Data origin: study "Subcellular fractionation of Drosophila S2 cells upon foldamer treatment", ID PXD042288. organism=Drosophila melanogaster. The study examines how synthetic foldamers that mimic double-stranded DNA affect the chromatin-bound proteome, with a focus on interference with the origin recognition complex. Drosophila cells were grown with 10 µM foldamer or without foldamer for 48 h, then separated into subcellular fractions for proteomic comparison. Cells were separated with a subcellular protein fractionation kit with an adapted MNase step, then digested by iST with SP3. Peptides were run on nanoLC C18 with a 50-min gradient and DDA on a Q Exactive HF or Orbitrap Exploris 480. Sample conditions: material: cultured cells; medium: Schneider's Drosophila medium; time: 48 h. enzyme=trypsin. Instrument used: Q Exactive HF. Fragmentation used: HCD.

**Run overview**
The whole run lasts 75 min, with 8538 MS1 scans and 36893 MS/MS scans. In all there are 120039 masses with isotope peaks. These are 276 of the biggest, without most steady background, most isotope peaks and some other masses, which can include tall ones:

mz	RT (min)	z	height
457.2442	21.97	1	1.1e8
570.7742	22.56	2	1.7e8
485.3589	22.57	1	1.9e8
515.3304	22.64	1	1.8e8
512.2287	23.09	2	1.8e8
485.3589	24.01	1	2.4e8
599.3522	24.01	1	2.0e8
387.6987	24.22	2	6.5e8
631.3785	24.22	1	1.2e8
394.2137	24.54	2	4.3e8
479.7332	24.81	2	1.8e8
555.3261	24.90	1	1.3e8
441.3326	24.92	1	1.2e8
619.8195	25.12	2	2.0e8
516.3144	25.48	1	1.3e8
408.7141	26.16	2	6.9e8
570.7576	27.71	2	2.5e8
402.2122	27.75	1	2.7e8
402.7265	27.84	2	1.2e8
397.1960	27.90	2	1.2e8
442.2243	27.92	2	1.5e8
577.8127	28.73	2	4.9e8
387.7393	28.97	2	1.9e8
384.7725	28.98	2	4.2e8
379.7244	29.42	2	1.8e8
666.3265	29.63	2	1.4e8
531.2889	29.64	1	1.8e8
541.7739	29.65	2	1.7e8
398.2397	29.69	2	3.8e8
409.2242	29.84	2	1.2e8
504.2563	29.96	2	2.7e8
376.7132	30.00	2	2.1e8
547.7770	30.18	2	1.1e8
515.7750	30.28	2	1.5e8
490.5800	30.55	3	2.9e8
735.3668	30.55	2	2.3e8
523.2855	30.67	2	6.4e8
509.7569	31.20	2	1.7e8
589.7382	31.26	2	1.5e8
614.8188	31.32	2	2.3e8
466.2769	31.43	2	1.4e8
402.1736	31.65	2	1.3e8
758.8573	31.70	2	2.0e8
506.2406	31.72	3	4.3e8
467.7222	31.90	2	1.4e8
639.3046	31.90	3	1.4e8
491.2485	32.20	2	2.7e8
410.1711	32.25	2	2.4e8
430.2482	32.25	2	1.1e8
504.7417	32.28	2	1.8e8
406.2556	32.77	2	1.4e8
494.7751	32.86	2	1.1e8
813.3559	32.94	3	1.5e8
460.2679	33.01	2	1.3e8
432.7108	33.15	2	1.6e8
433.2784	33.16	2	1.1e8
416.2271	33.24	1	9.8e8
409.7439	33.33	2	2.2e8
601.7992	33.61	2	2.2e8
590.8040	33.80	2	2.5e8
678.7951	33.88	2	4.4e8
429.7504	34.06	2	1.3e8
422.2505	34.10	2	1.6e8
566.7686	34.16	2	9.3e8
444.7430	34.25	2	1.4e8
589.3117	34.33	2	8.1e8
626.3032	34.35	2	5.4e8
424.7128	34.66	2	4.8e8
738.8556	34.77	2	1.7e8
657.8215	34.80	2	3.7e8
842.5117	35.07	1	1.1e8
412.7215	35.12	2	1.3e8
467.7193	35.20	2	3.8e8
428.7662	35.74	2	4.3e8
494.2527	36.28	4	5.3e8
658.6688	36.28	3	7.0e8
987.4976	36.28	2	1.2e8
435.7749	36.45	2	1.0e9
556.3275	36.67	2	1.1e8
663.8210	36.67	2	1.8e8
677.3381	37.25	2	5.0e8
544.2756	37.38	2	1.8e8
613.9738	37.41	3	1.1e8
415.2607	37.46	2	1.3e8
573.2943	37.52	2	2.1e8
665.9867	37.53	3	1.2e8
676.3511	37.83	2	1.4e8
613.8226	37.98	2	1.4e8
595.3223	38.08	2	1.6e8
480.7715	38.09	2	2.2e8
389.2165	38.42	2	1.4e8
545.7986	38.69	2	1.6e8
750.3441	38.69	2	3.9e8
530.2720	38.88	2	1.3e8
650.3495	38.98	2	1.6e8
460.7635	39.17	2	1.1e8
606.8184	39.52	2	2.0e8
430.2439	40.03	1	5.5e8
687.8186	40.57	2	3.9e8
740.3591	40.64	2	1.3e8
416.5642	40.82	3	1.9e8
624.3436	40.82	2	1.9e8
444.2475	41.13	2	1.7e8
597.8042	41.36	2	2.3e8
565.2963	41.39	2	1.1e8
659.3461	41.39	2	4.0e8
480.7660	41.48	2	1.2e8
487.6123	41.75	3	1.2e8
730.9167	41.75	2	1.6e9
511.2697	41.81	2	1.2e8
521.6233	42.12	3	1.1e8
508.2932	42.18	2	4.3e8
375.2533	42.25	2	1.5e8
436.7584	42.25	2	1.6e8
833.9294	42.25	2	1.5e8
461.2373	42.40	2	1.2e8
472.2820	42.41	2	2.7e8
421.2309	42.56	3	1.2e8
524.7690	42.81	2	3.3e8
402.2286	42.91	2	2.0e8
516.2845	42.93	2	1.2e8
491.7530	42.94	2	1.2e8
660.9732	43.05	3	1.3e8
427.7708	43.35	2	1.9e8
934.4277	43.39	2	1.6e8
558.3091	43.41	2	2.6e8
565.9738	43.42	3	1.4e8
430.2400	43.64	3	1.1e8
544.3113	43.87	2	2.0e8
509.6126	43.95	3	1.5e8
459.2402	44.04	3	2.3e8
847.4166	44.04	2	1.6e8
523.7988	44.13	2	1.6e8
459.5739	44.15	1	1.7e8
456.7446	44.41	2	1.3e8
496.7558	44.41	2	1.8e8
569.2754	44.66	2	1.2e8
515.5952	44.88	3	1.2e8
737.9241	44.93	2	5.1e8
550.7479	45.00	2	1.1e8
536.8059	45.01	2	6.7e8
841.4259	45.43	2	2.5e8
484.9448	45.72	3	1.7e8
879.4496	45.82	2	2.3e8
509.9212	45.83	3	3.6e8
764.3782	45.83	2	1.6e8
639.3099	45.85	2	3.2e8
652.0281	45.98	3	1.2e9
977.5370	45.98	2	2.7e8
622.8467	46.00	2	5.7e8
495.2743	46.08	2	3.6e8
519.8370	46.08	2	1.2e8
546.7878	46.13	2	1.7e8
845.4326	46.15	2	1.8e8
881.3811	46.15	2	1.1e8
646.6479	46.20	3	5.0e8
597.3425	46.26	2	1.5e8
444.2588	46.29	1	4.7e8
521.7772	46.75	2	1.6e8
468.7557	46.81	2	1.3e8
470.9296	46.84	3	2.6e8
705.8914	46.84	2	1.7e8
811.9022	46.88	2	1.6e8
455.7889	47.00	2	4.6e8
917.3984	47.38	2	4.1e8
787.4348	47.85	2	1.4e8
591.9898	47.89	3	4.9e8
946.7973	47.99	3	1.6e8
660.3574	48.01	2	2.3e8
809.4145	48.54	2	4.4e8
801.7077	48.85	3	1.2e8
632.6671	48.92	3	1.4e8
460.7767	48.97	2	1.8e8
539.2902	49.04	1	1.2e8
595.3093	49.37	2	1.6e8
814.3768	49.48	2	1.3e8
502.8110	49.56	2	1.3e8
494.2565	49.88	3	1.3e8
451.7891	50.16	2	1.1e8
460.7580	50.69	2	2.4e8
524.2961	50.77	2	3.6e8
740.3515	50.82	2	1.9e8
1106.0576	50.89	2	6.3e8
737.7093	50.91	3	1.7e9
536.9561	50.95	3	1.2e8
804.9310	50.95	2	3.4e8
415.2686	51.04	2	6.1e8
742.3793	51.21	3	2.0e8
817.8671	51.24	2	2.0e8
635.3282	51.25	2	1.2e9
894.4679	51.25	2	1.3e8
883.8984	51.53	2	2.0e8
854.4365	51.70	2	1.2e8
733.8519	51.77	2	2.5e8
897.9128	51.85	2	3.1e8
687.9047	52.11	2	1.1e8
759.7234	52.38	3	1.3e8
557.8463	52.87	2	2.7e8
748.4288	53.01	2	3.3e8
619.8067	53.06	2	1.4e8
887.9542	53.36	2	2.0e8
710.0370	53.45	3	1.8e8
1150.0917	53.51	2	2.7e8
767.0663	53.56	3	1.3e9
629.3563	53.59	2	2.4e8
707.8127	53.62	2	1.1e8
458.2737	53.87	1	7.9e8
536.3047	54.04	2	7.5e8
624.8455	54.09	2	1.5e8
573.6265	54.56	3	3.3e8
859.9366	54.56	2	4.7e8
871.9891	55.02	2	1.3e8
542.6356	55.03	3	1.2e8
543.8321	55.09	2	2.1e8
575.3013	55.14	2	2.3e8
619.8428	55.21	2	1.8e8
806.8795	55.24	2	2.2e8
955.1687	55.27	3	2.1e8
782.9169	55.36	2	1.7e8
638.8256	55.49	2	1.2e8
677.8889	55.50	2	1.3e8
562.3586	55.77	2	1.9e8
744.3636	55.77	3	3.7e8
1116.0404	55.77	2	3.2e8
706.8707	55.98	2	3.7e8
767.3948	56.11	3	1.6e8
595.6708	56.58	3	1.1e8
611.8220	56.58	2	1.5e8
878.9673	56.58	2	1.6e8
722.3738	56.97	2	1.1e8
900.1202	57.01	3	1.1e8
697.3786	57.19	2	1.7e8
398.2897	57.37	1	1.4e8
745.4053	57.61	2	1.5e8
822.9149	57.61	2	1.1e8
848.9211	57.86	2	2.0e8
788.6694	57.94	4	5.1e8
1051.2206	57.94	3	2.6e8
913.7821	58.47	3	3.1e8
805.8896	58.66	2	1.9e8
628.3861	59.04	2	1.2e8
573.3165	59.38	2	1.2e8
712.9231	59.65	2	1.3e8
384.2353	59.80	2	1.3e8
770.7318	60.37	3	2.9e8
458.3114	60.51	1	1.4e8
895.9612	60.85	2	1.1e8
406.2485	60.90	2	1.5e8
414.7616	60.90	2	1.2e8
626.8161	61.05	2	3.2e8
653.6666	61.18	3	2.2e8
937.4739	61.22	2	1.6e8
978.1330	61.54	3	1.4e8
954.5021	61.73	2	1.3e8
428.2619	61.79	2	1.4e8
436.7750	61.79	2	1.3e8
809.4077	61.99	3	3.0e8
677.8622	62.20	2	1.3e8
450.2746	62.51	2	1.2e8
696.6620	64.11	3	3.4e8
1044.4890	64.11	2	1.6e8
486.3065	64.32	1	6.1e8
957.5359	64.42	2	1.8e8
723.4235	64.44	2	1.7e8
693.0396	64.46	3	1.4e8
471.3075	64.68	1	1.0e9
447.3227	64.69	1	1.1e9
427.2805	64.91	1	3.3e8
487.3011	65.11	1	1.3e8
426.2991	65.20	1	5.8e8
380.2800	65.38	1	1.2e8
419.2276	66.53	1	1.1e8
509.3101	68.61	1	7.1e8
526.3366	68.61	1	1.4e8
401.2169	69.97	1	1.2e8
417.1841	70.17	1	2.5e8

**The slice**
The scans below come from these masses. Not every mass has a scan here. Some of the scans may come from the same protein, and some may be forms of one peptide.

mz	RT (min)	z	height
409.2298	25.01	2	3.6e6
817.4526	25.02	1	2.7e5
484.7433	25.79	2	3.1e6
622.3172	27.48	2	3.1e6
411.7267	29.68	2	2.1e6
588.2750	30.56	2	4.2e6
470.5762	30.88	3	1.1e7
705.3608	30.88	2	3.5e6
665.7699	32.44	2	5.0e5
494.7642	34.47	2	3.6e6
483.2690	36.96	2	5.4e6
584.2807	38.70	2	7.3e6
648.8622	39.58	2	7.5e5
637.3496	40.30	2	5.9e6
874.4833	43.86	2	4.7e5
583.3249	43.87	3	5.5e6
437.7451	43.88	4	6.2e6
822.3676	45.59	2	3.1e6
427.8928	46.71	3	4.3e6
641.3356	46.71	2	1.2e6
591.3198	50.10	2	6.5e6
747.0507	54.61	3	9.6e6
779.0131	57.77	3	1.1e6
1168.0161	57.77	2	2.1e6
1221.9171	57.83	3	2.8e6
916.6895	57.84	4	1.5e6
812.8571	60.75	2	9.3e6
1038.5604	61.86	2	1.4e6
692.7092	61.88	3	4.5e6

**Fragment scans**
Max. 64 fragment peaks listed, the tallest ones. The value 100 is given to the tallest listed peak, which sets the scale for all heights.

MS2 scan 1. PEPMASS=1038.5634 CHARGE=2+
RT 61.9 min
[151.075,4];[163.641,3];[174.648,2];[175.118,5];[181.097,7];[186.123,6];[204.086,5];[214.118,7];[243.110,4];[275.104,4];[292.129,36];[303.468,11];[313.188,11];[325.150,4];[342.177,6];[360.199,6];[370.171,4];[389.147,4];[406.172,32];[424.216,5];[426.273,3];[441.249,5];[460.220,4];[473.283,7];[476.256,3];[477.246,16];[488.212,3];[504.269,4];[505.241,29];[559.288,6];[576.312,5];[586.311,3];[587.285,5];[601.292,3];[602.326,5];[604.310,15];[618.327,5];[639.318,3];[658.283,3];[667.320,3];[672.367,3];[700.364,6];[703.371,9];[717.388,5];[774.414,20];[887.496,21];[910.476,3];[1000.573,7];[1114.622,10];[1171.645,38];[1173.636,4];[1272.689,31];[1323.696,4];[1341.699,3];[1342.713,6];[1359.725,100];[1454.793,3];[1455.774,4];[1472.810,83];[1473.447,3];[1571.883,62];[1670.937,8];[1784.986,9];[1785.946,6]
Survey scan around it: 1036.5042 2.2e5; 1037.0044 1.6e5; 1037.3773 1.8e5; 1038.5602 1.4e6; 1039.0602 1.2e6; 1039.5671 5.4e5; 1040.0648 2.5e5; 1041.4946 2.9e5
Peaks accounted for: 175.118 [y1 +R], 360.199 [y3 +GQ], 473.283 [y4 +L], 602.326 [y5 +E], 703.371 [y6 +T], 774.414 [y7 +A], 887.496 [y8 +I], 1000.573 [y9 +I], 1114.622 [y10 +N], 1171.645 [y11 +G], 1272.689 [y12 +T], 1359.725 [y13 +S], 1472.810 [y14 +I], 1571.883 [y15 +V], 1670.937 [y16 +V], 1784.986 [y17 +N], 292.129 [b2 +YQ], 406.172 [b3 +N], 505.241 [b4 +V], 604.310 [b5 +V], 717.388 [b6 +I], 1341.699 [y13-18], 1454.793 [y14-18], 1455.774 [y14-17], 275.104 [b2-17], 389.147 [b3-17], 488.212 [b4-17], 587.285 [b5-17], 700.364 [b6-17], 477.246 [a4], 576.312 [a5], 186.123 [int(NV-28)], 214.118 [int(NV)], 243.110 [int(QN)], 313.188 [int(NVV)], 342.177 [int(QNV)], 426.273 [int(NVVI)], 441.249 [int(QNVV)]
Likeliest peptide: YQNVVISTGNIIATELGQR [99%]

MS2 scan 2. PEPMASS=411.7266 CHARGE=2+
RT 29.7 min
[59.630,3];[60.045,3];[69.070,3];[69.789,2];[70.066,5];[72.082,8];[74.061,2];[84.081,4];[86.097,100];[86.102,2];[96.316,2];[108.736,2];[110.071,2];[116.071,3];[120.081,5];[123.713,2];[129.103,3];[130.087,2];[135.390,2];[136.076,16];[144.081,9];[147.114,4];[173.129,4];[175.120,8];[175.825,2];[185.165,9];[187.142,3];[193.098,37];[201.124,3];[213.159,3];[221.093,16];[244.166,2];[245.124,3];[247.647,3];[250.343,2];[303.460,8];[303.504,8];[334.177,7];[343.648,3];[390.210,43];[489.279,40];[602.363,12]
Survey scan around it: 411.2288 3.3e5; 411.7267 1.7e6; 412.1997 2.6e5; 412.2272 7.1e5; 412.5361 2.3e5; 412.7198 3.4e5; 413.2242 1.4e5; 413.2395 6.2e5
Peaks accounted for: 175.120 [y1 +R], 390.210 [y4 +GAS], 489.279 [y5 +V], 602.363 [y6 +I], 221.093 [b2 +GY], 334.177 [b3 +I], 245.124 [y2-17], 193.098 [a2], 185.165 [int(IV-28)], 213.159 [int(IV)], 60.045 [immonium S], 72.082 [immonium V], 86.097 [immonium L/I], 136.076 [immonium Y]
Likeliest peptide: GYIVGASR [95%]

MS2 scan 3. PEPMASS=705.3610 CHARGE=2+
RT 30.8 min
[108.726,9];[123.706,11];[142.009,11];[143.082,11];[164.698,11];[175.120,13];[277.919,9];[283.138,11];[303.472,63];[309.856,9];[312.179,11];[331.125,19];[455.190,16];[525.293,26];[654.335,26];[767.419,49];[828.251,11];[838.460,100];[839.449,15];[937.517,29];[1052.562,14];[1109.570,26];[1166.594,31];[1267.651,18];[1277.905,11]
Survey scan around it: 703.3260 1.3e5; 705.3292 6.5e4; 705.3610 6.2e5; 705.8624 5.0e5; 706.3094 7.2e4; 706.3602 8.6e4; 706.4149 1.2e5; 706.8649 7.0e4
Peaks accounted for: 175.120 [y1 +R], 312.179 [y2 +H], 525.293 [y4 +NV], 654.335 [y5 +E], 767.419 [y6 +L], 838.460 [y7 +A], 937.517 [y8 +V], 1052.562 [y9 +D], 1109.570 [y10 +G], 1166.594 [y11 +G], 1267.651 [y12 +T], 143.082 [b2 +AA], 283.138 [b4-18], 455.190 [b6-18], 331.125 [int(TGGD)]
Likeliest peptide: AATGGDVALENVHR [99%]

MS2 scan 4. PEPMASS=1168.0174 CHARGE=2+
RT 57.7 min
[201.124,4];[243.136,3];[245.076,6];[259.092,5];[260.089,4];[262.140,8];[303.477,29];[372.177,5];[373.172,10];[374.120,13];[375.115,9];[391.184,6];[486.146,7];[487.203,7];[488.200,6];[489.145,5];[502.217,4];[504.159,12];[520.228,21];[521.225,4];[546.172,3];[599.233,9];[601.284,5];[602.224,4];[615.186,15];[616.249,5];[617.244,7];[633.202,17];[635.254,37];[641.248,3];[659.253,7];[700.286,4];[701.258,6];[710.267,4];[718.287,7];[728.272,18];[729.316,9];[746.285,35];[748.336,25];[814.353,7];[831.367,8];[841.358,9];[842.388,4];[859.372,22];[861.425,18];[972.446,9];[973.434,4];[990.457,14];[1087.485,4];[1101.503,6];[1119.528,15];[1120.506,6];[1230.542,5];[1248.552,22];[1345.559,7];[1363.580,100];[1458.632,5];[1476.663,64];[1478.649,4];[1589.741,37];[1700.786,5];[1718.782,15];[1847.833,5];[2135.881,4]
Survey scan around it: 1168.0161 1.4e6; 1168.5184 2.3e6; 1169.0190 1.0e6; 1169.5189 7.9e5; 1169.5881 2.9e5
Peaks accounted for: 262.140 [y2 +DK], 391.184 [y3 +E], 520.228 [y4 +E], 635.254 [y5 +D], 748.336 [y6 +L], 861.425 [y7 +L], 990.457 [y8 +E], 1248.552 [y10 +EE], 1363.580 [y11 +D], 1476.663 [y12 +I], 1589.741 [y13 +L], 1718.782 [y14 +E], 1847.833 [y15 +E], 201.124 [b2 +IS], 373.172 [b4 +GD], 488.200 [b5 +D], 617.244 [b6 +E], 746.285 [b7 +E], 859.372 [b8 +L], 972.446 [b9 +I], 1087.485 [b10 +D], 1345.559 [b12 +EE], 1700.786 [b15 +ELL], 502.217 [y4-18], 973.434 [y8-17], 1101.503 [y9-18], 1230.542 [y10-18], 599.233 [b6-18], 728.272 [b7-18], 841.358 [b8-18], 718.287 [a7], 243.136 [int(EL)], 245.076 [int(DE)], 259.092 [int(EE)], 260.089 [int(SGD)], 372.177 [int(EEL)], 374.120 [int(DEE)], 375.115 [int(SGDD)], 487.203 [int(DEEL)], 489.145 [int(DDEE)]
Likeliest peptide: ISGDDEELIDEEELLDEEDK [99%]

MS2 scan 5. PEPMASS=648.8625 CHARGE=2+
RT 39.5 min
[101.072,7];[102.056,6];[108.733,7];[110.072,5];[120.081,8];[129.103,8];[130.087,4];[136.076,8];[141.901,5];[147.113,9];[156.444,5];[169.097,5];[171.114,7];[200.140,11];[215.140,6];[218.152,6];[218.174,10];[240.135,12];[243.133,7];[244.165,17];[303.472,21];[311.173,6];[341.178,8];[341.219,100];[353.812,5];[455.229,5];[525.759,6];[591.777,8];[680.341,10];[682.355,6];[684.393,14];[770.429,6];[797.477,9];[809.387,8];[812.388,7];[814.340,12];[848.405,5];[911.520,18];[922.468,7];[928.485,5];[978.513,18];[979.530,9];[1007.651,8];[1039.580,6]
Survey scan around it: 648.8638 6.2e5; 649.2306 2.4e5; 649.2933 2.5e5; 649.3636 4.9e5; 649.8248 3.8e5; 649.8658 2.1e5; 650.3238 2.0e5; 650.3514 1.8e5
Peaks accounted for: 147.113 [y1 +K], 244.165 [y2 +P], 341.219 [y3 +P], 684.393 [y6 +ETI], 797.477 [y7 +I], 911.520 [y8 +N], 1039.580 [y9 +Q], 129.103 [y1-18], 130.087 [y1-17], 240.135 [b3-18], 215.140 [int(TI)], 243.133 [int(IE)], 101.072 [immonium Q], 102.056 [immonium E]
Likeliest peptide: GSIQNIETIPPK [99%]

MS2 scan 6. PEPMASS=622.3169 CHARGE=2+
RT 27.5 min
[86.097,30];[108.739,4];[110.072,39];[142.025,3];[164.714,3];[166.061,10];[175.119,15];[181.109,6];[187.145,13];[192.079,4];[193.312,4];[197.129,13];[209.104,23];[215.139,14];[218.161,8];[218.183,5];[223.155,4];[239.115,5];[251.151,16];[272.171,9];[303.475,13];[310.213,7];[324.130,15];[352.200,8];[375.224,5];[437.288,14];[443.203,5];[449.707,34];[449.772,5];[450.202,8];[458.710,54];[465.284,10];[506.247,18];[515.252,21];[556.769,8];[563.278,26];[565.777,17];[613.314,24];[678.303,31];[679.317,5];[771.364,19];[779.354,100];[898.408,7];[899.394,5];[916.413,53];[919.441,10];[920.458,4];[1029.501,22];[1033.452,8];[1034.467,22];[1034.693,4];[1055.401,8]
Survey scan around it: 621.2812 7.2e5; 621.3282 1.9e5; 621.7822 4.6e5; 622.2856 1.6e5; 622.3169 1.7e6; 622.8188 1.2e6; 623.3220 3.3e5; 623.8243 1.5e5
Peaks accounted for: 175.119 [y1 +R], 563.278 [y5], 678.303 [y6 +D], 779.354 [y7 +T], 916.413 [y8 +H], 458.710 [y8(2+)], 1029.501 [y9 +L], 515.252 [y9(2+)], 565.777 [y10(2+) +T], 215.139 [b2 +IT], 465.284 [b4 +LH], 898.408 [y8-18], 899.394 [y8-17], 449.707 [y8-18(2+)], 450.202 [y8-17(2+)], 506.247 [y9-18(2+)], 556.769 [y10-18(2+)], 197.129 [b2-18], 310.213 [b3-18], 187.145 [a2], 437.288 [a4], 613.314 [precursor-18(2+)], 223.155 [int(LH-28)], 239.115 [int(HT)], 251.151 [int(LH)], 352.200 [int(TLH)], 86.097 [immonium L/I], 110.072 [immonium H]
Likeliest peptide: ITLHTDSTAER [99%]

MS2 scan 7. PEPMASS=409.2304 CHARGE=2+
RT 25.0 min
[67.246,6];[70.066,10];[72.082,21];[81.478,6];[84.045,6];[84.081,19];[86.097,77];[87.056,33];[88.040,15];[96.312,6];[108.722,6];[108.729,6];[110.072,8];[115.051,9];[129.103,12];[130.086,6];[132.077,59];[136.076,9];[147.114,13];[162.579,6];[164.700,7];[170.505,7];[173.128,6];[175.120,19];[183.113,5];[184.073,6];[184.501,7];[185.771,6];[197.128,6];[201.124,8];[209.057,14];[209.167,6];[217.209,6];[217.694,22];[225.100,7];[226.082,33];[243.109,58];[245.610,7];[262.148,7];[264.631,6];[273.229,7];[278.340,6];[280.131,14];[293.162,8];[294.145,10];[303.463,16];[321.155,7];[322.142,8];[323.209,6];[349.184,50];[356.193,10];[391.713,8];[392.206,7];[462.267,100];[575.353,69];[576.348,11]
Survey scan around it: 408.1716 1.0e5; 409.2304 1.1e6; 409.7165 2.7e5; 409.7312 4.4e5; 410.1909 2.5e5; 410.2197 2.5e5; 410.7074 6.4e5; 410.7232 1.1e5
Peaks accounted for: 175.120 [y1 +R], 262.148 [y2 +S], 349.184 [y3 +S], 462.267 [y4 +I], 575.353 [y5 +I], 243.109 [b2 +NQ], 356.193 [b3 +I], 225.100 [b2-18], 226.082 [b2-17], 87.056 [a1], 173.128 [int(IS-28)], 183.113 [int(IS-18)], 201.124 [int(IS)], 84.045 [immonium Q-17], 86.097 [immonium L/I]
Likeliest peptide: NQIISSR [99%]

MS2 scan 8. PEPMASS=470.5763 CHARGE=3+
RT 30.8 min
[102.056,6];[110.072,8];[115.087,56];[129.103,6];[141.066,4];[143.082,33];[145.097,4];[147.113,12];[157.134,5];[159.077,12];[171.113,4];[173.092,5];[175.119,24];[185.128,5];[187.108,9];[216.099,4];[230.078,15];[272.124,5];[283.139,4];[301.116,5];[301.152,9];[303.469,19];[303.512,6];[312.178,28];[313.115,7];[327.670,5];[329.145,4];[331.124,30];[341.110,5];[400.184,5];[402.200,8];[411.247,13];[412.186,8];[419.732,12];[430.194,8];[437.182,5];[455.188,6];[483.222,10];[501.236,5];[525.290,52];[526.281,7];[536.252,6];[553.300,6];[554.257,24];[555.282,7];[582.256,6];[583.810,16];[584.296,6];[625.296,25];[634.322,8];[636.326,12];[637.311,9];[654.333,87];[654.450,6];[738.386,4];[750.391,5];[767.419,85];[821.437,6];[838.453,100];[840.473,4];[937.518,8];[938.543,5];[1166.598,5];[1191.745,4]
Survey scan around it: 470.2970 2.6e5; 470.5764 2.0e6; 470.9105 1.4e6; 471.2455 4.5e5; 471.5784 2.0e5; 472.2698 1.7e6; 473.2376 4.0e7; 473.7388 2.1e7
Same neutral mass as scan 3, at another charge and at about the same time. Recurring here: that scan's y1, y2, y4, y5, y6, y7, y8 and y11.
Peaks accounted for: 175.119 [y1 +R], 312.178 [y2 +H], 411.247 [y3 +V], 525.290 [y4 +N], 654.333 [y5 +E], 327.670 [y5(2+)], 767.419 [y6 +L], 838.453 [y7 +A], 419.732 [y7(2+)], 937.518 [y8 +V], 555.282 [y10(2+) +GD], 1166.598 [y11 +G], 634.322 [y12(2+) +T], 143.082 [b2 +AA], 301.152 [b4 +TG], 636.326 [y5-18], 637.311 [y5-17], 750.391 [y6-17], 821.437 [y7-17], 283.139 [b4-18], 455.188 [b6-18], 554.257 [b7-18], 625.296 [b8-18], 738.386 [b9-18], 115.087 [a2], 141.066 [int(TG-18)], 145.097 [int(AT-28)], 157.134 [int(AL-28)], 159.077 [int(TG)], 171.113 [int(VA)], 173.092 [int(AT)], 185.128 [int(AL)], 216.099 [int(TGG)], 230.078 [int(GGD)], 272.124 [int(GDV)], 329.145 [int(GGDV)], 331.124 [int(TGGD)], 102.056 [immonium E], 110.072 [immonium H]
Likeliest peptide: AATGGDVALENVHR [99%]

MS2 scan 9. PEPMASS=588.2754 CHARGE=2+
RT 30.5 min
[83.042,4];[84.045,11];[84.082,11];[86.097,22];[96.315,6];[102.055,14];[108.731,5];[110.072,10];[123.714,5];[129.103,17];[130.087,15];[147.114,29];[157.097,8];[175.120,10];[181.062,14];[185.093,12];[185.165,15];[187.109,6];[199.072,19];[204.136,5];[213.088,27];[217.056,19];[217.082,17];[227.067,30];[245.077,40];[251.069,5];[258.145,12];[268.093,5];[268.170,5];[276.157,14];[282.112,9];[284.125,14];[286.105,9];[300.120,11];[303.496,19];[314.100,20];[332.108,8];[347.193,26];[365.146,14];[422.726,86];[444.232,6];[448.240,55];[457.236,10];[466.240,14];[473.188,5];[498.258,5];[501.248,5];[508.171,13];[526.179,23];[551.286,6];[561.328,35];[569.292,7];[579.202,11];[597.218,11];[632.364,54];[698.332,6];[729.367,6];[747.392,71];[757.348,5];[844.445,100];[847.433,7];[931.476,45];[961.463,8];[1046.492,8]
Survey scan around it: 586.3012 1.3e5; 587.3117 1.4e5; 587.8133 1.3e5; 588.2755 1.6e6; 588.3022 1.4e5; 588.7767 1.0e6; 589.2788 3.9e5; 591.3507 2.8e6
Peaks accounted for: 147.114 [y1 +K], 276.157 [y2 +E], 347.193 [y3 +A], 448.240 [y4 +T], 561.328 [y5 +L], 632.364 [y6 +A], 747.392 [y7 +D], 844.445 [y8 +P], 422.726 [y8(2+)], 931.476 [y9 +S], 466.240 [y9(2+)], 1046.492 [y10 +D], 245.077 [b2 +ED], 332.108 [b3 +S], 129.103 [y1-18], 130.087 [y1-17], 258.145 [y2-18], 457.236 [y9-18(2+)], 227.067 [b2-18], 314.100 [b3-18], 526.179 [b5-18], 597.218 [b6-18], 102.055 [a1], 217.082 [a2], 157.097 [int(SP-28)], 185.093 [int(SP)], 213.088 [int(PD)], 282.112 [int(DSP-18)], 284.125 [int(PDA)], 300.120 [int(DSP)], 498.258 [int(PDALT)], 569.292 [int(PDALTA)], 84.045 [immonium E-18], 84.082 [immonium K-17], 86.097 [immonium L/I]
Likeliest peptide: EDSPDALTAEK [99%]

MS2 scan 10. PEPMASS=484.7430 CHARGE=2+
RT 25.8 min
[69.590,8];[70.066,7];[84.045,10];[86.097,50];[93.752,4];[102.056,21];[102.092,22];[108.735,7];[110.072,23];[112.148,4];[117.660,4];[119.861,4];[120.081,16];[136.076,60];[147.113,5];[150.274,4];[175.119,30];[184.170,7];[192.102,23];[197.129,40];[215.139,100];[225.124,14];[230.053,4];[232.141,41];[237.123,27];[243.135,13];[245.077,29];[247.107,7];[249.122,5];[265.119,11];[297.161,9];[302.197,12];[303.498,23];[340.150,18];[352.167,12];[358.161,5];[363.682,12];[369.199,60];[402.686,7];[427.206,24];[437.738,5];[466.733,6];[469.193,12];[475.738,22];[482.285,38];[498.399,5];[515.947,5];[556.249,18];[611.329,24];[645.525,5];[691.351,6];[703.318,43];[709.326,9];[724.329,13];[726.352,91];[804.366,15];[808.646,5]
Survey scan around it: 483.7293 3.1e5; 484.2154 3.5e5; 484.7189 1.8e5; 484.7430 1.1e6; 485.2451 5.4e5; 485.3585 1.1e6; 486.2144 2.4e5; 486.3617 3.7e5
Peaks accounted for: 175.119 [y1 +R], 232.141 [y2 +G], 369.199 [y3 +H], 482.285 [y4 +L], 611.329 [y5 +E], 726.352 [y6 +D], 363.682 [y6(2+)], 243.135 [b2 +EI], 358.161 [b3 +D], 297.161 [y5-18(2+)], 709.326 [y6-17], 225.124 [b2-18], 340.150 [b3-18], 469.193 [b4-18], 102.056 [a1], 215.139 [a2], 475.738 [precursor-18(2+)], 245.077 [int(DE)], 84.045 [immonium E-18], 86.097 [immonium L/I], 110.072 [immonium H]
Likeliest peptide: EIDELHGR [99%]

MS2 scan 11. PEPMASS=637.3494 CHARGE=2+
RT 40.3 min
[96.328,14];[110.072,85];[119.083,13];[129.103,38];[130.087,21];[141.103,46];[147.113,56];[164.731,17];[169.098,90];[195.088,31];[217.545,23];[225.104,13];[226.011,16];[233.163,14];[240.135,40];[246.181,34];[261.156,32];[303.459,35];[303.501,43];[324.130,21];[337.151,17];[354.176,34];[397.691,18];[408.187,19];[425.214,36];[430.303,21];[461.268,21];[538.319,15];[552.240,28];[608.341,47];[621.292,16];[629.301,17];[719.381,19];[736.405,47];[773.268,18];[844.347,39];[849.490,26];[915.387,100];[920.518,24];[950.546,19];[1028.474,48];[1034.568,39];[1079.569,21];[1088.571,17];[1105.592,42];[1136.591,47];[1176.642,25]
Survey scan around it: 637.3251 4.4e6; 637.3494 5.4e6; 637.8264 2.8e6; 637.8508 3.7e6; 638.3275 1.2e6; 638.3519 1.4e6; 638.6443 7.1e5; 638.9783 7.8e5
Peaks accounted for: 147.113 [y1 +K], 261.156 [y2 +N], 461.268 [y4 +TV], 608.341 [y5 +F], 736.405 [y6 +Q], 849.490 [y7 +I], 920.518 [y8 +A], 1034.568 [y9 +N], 1105.592 [y10 +A], 1176.642 [y11 +A], 169.098 [b2 +PA], 240.135 [b3 +A], 354.176 [b4 +N], 425.214 [b5 +A], 129.103 [y1-18], 130.087 [y1-17], 719.381 [y6-17], 1088.571 [y10-17], 337.151 [b4-17], 408.187 [b5-17], 141.103 [a2]
Likeliest peptide: PAANAIQFTVNK [99%]

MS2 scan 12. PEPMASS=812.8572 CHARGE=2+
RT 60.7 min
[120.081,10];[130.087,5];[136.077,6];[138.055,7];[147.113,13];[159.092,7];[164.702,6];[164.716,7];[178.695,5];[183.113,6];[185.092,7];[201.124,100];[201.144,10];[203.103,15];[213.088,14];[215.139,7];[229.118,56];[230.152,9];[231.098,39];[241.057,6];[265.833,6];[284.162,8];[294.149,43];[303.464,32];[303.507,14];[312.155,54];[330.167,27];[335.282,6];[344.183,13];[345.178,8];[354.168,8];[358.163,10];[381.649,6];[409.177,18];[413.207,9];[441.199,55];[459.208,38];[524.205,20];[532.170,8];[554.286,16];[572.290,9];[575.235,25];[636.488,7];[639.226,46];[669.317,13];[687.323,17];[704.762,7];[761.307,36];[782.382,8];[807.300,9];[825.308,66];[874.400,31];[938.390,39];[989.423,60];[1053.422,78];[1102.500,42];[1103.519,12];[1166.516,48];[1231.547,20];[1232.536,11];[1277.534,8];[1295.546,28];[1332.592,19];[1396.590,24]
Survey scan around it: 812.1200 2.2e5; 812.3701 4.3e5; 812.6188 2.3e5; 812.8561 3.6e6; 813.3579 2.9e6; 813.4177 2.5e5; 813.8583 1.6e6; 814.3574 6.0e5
Peaks accounted for: 147.113 [y1 +K], 294.149 [y2 +M[Oxidation]], 409.177 [y3 +D], 524.205 [y4 +D], 639.226 [y5 +D], 825.308 [y6 +W], 938.390 [y7 +L], 1053.422 [y8 +D], 1166.516 [y9 +L], 1295.546 [y10 +E], 1396.590 [y11 +T], 229.118 [b2 +DL], 330.167 [b3 +T], 459.208 [b4 +E], 572.290 [b5 +L], 687.323 [b6 +D], 130.087 [y1-17], 345.178 [y3-64], 761.307 [y6-64], 807.300 [y6-18], 989.423 [y8-64], 1102.500 [y9-64], 575.235 [y9-17(2+)], 1231.547 [y10-64], 1277.534 [y10-18], 1332.592 [y11-64], 312.155 [b3-18], 441.199 [b4-18], 554.286 [b5-18], 669.317 [b6-18], 782.382 [b7-18], 201.124 [a2], 203.103 [int(TE-28)], 213.088 [int(TE-18)], 215.139 [int(LT)], 231.098 [int(TE)], 344.183 [int(LTE)], 358.163 [int(ELD)], 532.170 [int(WDDD)], 159.092 [immonium W]
Likeliest peptide: DLTELDLWDDDM[Oxidation]K [99%]

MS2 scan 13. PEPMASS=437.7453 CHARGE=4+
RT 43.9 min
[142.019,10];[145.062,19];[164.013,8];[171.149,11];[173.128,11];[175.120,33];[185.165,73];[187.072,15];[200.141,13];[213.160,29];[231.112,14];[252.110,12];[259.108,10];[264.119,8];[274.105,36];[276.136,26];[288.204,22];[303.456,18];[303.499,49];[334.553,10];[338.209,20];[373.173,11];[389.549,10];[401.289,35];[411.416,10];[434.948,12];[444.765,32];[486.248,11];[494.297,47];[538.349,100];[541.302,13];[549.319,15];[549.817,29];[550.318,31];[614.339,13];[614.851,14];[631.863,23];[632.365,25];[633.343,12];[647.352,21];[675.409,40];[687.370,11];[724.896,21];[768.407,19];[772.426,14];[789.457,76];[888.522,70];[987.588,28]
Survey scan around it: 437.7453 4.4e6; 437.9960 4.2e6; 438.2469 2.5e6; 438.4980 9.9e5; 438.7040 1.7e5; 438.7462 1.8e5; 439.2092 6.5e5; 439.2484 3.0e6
Peaks accounted for: 175.120 [y1 +R], 288.204 [y2 +L], 401.289 [y3 +L], 538.349 [y4 +H], 675.409 [y5 +H], 338.209 [y5(2+)], 789.457 [y6 +N], 888.522 [y7 +V], 444.765 [y7(2+)], 987.588 [y8 +V], 494.297 [y8(2+)], 631.863 [y10(2+) +FQ], 724.896 [y12(2+) +GE], 768.407 [y13(2+) +S], 213.160 [b2 +VL], 772.426 [y6-17], 549.817 [y9-17(2+)], 185.165 [a2], 145.062 [int(SG)], 187.072 [int(GE)], 252.110 [int(NH)], 274.105 [int(SGE)], 276.136 [int(FQ)], 550.318 [y9-17(2+) 13C], 632.365 [y10(2+) 13C]
Likeliest peptide: VLSGEFQVVNHHLLR [99%]

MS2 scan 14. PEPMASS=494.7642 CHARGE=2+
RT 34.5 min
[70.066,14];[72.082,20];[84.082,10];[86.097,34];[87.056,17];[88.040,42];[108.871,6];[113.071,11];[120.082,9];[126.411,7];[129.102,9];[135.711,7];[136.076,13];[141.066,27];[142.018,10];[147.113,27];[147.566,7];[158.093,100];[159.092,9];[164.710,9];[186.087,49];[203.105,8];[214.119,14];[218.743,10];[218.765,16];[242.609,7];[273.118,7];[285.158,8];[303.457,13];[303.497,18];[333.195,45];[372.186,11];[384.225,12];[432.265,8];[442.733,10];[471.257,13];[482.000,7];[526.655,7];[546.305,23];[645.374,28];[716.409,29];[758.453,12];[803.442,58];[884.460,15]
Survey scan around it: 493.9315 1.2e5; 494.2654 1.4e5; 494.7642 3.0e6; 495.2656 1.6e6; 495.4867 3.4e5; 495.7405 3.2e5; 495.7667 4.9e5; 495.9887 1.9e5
Peaks accounted for: 147.113 [y1 +K], 333.195 [y2 +W], 432.265 [y3 +V], 546.305 [y4 +N], 645.374 [y5 +V], 716.409 [y6 +A], 803.442 [y7 +S], 186.087 [b2 +NA], 273.118 [b3 +S], 129.102 [y1-18], 87.056 [a1], 158.093 [a2], 214.119 [int(VN)], 285.158 [int(AVN)], 372.186 [int(SAVN)], 384.225 [int(AVNV)], 72.082 [immonium V], 84.082 [immonium K-17], 159.092 [immonium W]
Likeliest peptide: NASAVNVWK [99%]

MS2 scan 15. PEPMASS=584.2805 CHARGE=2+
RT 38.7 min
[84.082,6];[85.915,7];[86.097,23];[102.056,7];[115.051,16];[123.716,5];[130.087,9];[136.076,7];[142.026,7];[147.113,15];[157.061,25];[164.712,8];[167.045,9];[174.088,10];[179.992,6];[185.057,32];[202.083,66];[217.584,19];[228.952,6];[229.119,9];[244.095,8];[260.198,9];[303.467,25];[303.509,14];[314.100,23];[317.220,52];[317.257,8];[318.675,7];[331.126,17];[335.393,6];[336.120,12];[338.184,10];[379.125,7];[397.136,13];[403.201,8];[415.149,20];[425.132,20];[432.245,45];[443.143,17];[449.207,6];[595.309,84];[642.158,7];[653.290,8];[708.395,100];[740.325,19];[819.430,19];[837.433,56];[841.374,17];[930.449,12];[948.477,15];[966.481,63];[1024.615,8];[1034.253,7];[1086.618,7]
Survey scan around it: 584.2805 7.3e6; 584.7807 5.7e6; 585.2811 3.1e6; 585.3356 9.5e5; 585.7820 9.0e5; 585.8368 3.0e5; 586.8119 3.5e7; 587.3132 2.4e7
Peaks accounted for: 147.113 [y1 +K], 260.198 [y2 +L], 317.220 [y3 +G], 432.245 [y4 +D], 595.309 [y5 +Y], 708.395 [y6 +L], 837.433 [y7 +E], 966.481 [y8 +E], 202.083 [b2 +SN], 331.126 [b3 +E], 130.087 [y1-17], 819.430 [y7-18], 948.477 [y8-18], 185.057 [b2-17], 314.100 [b3-17], 443.143 [b4-17], 174.088 [a2], 244.095 [int(NE)], 336.120 [int(YDG)], 449.207 [int(LYDG)], 84.082 [immonium K-17], 86.097 [immonium L/I], 102.056 [immonium E], 136.076 [immonium Y]
Likeliest peptide: SNEELYDGLK [99%]

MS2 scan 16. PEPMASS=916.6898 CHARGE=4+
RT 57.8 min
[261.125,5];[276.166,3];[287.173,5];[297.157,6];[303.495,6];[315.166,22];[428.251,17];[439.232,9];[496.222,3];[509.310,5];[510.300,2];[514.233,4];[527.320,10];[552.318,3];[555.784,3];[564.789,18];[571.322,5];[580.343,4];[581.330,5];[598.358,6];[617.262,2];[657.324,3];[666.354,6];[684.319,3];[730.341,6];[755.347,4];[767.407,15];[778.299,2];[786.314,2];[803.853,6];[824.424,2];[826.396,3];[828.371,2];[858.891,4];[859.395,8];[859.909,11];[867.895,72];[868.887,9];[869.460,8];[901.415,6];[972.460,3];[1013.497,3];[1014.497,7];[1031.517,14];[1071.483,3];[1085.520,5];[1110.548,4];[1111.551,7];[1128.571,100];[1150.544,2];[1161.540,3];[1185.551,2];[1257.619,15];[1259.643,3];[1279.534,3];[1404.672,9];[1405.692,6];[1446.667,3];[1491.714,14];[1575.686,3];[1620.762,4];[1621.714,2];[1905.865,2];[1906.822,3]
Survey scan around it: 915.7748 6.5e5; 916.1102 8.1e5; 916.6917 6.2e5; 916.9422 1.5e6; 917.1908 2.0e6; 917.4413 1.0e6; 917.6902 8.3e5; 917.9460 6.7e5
Peaks accounted for: 276.166 [y2 +TR], 439.232 [y3 +Y], 552.318 [y4 +I], 666.354 [y5 +N], 767.407 [y6 +T], 1031.517 [y8 +YT], 1128.571 [y9 +P], 564.789 [y9(2+)], 1257.619 [y10 +E], 1404.672 [y11 +F], 1491.714 [y12 +S], 1620.762 [y13 +E], 867.895 [y14(2+) +N], 1905.865 [y16 +GN], 315.166 [b3 +NSL], 428.251 [b4 +L], 527.320 [b5 +V], 598.358 [b6 +A], 1013.497 [y8-18], 1014.497 [y8-17], 1110.548 [y9-18], 1111.551 [y9-17], 555.784 [y9-18(2+)], 858.891 [y14-18(2+)], 859.395 [y14-17(2+)], 297.157 [b3-18], 509.310 [b5-18], 580.343 [b6-18], 581.330 [b6-17], 287.173 [a3], 261.125 [int(IM[Oxidation])], 514.233 [int(PM[Oxidation]PTA)]
Likeliest peptide: NSLLVAPM[Oxidation]PTASTAQIM[Oxidation]GNNESFEPYTTNIYTR [99%]

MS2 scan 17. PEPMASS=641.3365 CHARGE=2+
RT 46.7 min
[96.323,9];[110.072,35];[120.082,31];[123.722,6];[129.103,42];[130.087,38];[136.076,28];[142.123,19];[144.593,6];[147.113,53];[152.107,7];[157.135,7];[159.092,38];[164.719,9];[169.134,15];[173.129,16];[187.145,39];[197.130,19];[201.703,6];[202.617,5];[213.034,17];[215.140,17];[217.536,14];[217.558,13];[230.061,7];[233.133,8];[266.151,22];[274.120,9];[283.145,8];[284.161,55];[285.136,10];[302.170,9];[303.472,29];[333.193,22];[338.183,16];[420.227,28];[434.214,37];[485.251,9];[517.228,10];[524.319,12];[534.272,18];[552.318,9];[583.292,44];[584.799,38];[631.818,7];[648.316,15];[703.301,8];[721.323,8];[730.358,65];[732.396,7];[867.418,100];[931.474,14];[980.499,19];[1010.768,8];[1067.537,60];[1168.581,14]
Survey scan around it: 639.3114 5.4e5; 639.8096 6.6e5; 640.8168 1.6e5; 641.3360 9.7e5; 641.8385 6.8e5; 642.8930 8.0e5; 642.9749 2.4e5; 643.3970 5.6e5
Peaks accounted for: 147.113 [y1 +K], 333.193 [y2 +W], 420.227 [y3 +S], 583.292 [y4 +Y], 730.358 [y5 +F], 867.418 [y6 +H], 434.214 [y6(2+)], 980.499 [y7 +I], 1067.537 [y8 +S], 534.272 [y8(2+)], 1168.581 [y9 +T], 584.799 [y9(2+)], 215.140 [b2 +LT], 302.170 [b3 +S], 552.318 [b5 +IH], 129.103 [y1-18], 130.087 [y1-17], 197.130 [b2-18], 284.161 [b3-18], 931.474 [b8-18], 187.145 [a2], 524.319 [a5], 274.120 [int(SW)], 285.136 [int(HF)], 338.183 [int(SIH)], 485.251 [int(SIHF)], 110.072 [immonium H], 120.082 [immonium F], 136.076 [immonium Y], 159.092 [immonium W]
Likeliest peptide: LTSIHFYSWK [99%]

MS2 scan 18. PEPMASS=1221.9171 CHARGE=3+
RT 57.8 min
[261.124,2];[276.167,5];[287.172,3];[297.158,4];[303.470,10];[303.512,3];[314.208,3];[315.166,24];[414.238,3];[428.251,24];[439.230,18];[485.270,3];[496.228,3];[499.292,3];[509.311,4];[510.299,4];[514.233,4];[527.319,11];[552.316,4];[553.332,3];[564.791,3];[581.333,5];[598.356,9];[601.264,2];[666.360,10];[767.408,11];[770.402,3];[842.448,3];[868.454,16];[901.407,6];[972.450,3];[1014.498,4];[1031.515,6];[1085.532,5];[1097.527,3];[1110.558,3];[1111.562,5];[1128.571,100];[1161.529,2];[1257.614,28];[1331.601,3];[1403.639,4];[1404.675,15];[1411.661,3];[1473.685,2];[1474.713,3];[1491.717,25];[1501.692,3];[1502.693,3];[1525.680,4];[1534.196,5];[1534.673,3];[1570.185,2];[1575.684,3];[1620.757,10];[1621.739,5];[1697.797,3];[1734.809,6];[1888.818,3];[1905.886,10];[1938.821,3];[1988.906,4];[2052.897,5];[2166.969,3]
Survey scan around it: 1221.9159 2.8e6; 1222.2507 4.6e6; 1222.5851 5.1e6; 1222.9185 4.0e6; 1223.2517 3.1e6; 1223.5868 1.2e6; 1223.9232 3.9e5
Same neutral mass as scan 16, in a different charge state and at about the same time. Shared peaks include that scan's y8, y9, y9(2+), y10, y11, y12, y13 and y16.
Peaks accounted for: 276.167 [y2 +TR], 439.230 [y3 +Y], 552.316 [y4 +I], 666.360 [y5 +N], 767.408 [y6 +T], 868.454 [y7 +T], 1031.515 [y8 +Y], 1128.571 [y9 +P], 564.791 [y9(2+)], 1257.614 [y10 +E], 1404.675 [y11 +F], 1491.717 [y12 +S], 1620.757 [y13 +E], 1734.809 [y14 +N], 1905.886 [y16 +GN], 2052.897 [y17 +M[Oxidation]], 1411.661 [y25(2+)], 315.166 [b3 +NSL], 428.251 [b4 +L], 527.319 [b5 +V], 598.356 [b6 +A], 842.448 [b8 +PM[Oxidation]], 1014.498 [y8-17], 1110.558 [y9-18], 1473.685 [y12-18], 1888.818 [y16-17], 1988.906 [y17-64], 297.158 [b3-18], 509.311 [b5-18], 510.299 [b5-17], 581.333 [b6-17], 287.172 [a3], 261.124 [int(PY)], 314.208 [int(SLL)], 414.238 [int(TAQI)], 514.233 [int(PM[Oxidation]PTA)], 601.264 [int(PM[Oxidation]PTAS)]
Likeliest peptide: NSLLVAPM[Oxidation]PTASTAQIM[Oxidation]GNNESFEPYTTNIYTR [99%]

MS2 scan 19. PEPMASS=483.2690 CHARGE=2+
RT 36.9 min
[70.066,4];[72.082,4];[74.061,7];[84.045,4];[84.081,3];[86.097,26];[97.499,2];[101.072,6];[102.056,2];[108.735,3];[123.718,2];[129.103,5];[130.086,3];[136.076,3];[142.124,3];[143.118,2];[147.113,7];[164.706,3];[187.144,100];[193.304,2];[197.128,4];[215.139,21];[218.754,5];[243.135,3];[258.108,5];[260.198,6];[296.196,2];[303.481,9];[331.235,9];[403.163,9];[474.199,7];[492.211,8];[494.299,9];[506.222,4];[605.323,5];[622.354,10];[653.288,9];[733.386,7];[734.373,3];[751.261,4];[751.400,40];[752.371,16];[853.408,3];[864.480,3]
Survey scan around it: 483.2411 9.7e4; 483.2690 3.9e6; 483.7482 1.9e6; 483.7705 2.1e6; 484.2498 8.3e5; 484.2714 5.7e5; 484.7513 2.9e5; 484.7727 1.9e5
Peaks accounted for: 147.113 [y1 +K], 260.198 [y2 +L], 331.235 [y3 +A], 494.299 [y4 +Y], 622.354 [y5 +Q], 751.400 [y6 +E], 864.480 [y7 +L], 215.139 [b2 +TL], 129.103 [y1-18], 130.086 [y1-17], 733.386 [y6-18], 734.373 [y6-17], 197.128 [b2-18], 74.061 [a1], 187.144 [a2], 243.135 [int(LE)], 258.108 [int(EQ)], 492.211 [int(EQYA)], 84.045 [immonium E-18], 84.081 [immonium K-17], 86.097 [immonium L/I], 101.072 [immonium Q], 102.056 [immonium E], 136.076 [immonium Y]
Likeliest peptide: TLEQYALK [99%]

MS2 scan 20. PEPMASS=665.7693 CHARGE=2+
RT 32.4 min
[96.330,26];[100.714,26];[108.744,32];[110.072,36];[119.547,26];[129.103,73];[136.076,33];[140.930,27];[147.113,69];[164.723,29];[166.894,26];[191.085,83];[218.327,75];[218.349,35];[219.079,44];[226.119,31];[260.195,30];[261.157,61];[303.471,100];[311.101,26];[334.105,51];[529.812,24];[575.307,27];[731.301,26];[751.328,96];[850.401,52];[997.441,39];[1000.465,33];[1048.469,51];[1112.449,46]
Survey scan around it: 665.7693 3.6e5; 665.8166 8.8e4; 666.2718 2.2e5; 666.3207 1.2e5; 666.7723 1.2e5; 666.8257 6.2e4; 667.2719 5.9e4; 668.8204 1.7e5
Peaks accounted for: 147.113 [y1 +K], 261.157 [y2 +N], 751.328 [y6], 850.401 [y7 +V], 997.441 [y8 +M[+15.9949]], 1112.449 [y9 +D], 219.079 [b2 +M[+15.9949]A], 334.105 [b3 +D], 129.103 [y1-18], 191.085 [a2]
Likeliest peptide: M[+15.9949]ADM[+15.9949]VC[+58.0055]SLENK [90%]

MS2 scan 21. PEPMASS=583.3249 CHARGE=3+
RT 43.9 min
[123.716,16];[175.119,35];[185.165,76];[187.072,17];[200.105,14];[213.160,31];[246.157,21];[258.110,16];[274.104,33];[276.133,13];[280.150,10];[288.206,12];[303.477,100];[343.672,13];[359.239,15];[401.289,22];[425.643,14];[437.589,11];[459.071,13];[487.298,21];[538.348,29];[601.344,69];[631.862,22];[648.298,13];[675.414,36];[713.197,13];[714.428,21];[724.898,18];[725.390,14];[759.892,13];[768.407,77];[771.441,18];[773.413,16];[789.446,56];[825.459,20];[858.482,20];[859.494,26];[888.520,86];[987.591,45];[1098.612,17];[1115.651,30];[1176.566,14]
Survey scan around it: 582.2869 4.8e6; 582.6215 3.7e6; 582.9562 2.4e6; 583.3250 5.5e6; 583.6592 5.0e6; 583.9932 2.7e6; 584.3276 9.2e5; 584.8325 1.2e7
The same neutral mass as scan 13, at another charge and at about the same time. The peaks in common include that scan's y4, y5, y6, y7, y8, y10(2+), y12(2+) and y13(2+).
Peaks accounted for: 175.119 [y1 +R], 288.206 [y2 +L], 401.289 [y3 +L], 538.348 [y4 +H], 675.414 [y5 +H], 789.446 [y6 +N], 888.520 [y7 +V], 987.591 [y8 +V], 1115.651 [y9 +Q], 631.862 [y10(2+) +F], 724.898 [y12(2+) +GE], 768.407 [y13(2+) +S], 213.160 [b2 +VL], 1098.612 [y9-17], 759.892 [y13-17(2+)], 185.165 [a2], 187.072 [int(GE)], 274.104 [int(SGE)], 276.133 [int(FQ)]
Likeliest peptide: VLSGEFQVVNHHLLR [99%]

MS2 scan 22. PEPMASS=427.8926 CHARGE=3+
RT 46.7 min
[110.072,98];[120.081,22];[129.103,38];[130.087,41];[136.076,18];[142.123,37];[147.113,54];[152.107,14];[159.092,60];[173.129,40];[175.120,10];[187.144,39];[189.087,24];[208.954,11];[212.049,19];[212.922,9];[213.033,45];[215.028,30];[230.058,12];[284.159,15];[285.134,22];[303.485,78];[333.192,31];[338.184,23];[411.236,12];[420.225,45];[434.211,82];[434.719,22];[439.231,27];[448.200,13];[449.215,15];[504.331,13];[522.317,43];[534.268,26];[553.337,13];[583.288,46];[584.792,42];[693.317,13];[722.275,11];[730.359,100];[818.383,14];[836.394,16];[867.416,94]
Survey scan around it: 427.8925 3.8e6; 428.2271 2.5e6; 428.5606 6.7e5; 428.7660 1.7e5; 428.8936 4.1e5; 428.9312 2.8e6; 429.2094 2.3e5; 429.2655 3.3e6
Same neutral mass as scan 17, at another charge and at about the same time. The peaks in common include scan 17's y2, y3, y4, y5, y6, y6(2+), y8(2+) and y9(2+).
Peaks accounted for: 147.113 [y1 +K], 333.192 [y2 +W], 420.225 [y3 +S], 583.288 [y4 +Y], 730.359 [y5 +F], 867.416 [y6 +H], 434.211 [y6(2+)], 534.268 [y8(2+) +SI], 584.792 [y9(2+) +T], 129.103 [y1-18], 130.087 [y1-17], 284.159 [b3-18], 187.144 [a2], 189.087 [int(TS)], 285.134 [int(HF)], 338.184 [int(SIH)], 439.231 [int(TSIH)], 448.200 [int(HFY)], 110.072 [immonium H], 120.081 [immonium F], 136.076 [immonium Y], 159.092 [immonium W]
Likeliest peptide: LTSIHFYSWK [99%]

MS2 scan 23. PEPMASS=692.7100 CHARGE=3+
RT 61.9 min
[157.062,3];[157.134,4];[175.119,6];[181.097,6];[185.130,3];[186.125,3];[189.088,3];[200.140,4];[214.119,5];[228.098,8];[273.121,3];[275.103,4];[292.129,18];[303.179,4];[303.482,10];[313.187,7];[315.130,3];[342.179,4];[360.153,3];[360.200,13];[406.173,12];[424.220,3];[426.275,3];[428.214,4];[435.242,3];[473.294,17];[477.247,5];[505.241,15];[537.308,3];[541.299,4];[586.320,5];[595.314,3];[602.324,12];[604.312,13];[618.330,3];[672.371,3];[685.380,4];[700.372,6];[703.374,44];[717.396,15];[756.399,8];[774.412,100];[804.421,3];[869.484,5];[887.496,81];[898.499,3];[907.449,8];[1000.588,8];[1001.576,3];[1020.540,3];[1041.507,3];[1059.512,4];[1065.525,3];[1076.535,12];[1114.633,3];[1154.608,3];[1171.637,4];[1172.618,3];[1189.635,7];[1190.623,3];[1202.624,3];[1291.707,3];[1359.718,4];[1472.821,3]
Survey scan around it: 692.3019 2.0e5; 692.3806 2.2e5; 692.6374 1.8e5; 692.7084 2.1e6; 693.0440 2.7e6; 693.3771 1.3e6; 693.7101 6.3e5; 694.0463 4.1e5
Same neutral mass as scan 1, in a different charge state and at about the same time. The peaks in common include that scan's y6, y7, y8, y9, y10, y11, y13 and y14.
Peaks accounted for: 175.119 [y1 +R], 303.179 [y2 +Q], 360.200 [y3 +G], 602.324 [y5 +EL], 703.374 [y6 +T], 774.412 [y7 +A], 887.496 [y8 +I], 1000.588 [y9 +I], 1114.633 [y10 +N], 1171.637 [y11 +G], 586.320 [y11(2+)], 1359.718 [y13 +ST], 1472.821 [y14 +I], 292.129 [b2 +YQ], 406.173 [b3 +N], 505.241 [b4 +V], 604.312 [b5 +V], 717.396 [b6 +I], 804.421 [b7 +S], 1076.535 [b10 +TGN], 1189.635 [b11 +I], 756.399 [y7-18], 869.484 [y8-18], 435.242 [y8-18(2+)], 1154.608 [y11-17], 275.103 [b2-17], 700.372 [b6-17], 1059.512 [b10-17], 477.247 [a4], 157.134 [int(IA-28)], 185.130 [int(IA)], 186.125 [int(NV-28)], 189.088 [int(ST)], 214.119 [int(NV)], 273.121 [int(TGN)], 313.187 [int(NVV)], 342.179 [int(QNV)], 360.153 [int(STGN)], 426.275 [int(NVVI)], 428.214 [int(ELGQ)]
Likeliest peptide: YQNVVISTGNIIATELGQR [99%]

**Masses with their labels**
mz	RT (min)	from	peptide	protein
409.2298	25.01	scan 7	NQIISSR	RnrL
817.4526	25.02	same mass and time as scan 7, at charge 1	NQIISSR	RnrL
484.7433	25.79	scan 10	EIDELHGR	Gclm
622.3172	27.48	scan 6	ITLHTDSTAER	Gclm
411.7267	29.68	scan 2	GYIVGASR	Gclm
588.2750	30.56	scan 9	EDSPDALTAEK	CIAPIN1
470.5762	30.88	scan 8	AATGGDVALENVHR	CIAPIN1
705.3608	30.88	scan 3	AATGGDVALENVHR	CIAPIN1
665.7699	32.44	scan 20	M[+15.9949]ADM[+15.9949]VC[+58.0055]SLENK	RnrL
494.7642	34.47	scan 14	NASAVNVWK	CIAPIN1
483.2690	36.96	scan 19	TLEQYALK	Gclm
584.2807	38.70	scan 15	SNEELYDGLK	Gclm
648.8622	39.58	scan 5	GSIQNIETIPPK	RnrL
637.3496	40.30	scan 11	PAANAIQFTVNK	RnrL
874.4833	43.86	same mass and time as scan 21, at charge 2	VLSGEFQVVNHHLLR	RnrL
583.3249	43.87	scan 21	VLSGEFQVVNHHLLR	RnrL
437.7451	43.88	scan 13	VLSGEFQVVNHHLLR	RnrL
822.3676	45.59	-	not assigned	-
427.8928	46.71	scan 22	LTSIHFYSWK	RnrL
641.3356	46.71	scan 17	LTSIHFYSWK	RnrL
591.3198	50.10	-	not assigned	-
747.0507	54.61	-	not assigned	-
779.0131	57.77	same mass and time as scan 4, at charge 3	ISGDDEELIDEEELLDEEDK	CIAPIN1
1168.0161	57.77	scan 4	ISGDDEELIDEEELLDEEDK	CIAPIN1
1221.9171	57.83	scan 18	NSLLVAPM[Oxidation]PTASTAQIM[Oxidation]GNNESFEPYTTNIYTR	RnrL
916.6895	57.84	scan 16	NSLLVAPM[Oxidation]PTASTAQIM[Oxidation]GNNESFEPYTTNIYTR	RnrL
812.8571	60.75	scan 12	DLTELDLWDDDM[Oxidation]K	RnrL
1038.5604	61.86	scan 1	YQNVVISTGNIIATELGQR	Gclm
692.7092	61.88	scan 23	YQNVVISTGNIIATELGQR	Gclm

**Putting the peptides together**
- Scans 1, 2, 6, 10, 15, 19 and 23: 6 peptides of GCS light chain (Gclm, Q9VCW6). These scans cover residues 9-27, 29-49, 55-62, 169-176 and 275-282 of its 285 residues.
- Scans 3, 4, 8, 9 and 14: 4 peptides of Anamorsin homolog (CIAPIN1, Q9V3Y2). These scans cover residues 29-42, 106-116 and 133-161 of its 248 residues.
- Scans 5, 7, 11, 12, 13, 16, 17, 18, 20, 21 and 22: 8 peptides of Ribonucleoside-diphosphate reductase large subunit (RnrL, P48591). These scans cover residues 606-638, 640-686, 731-740, 754-765 and 794-804 of its 812 residues.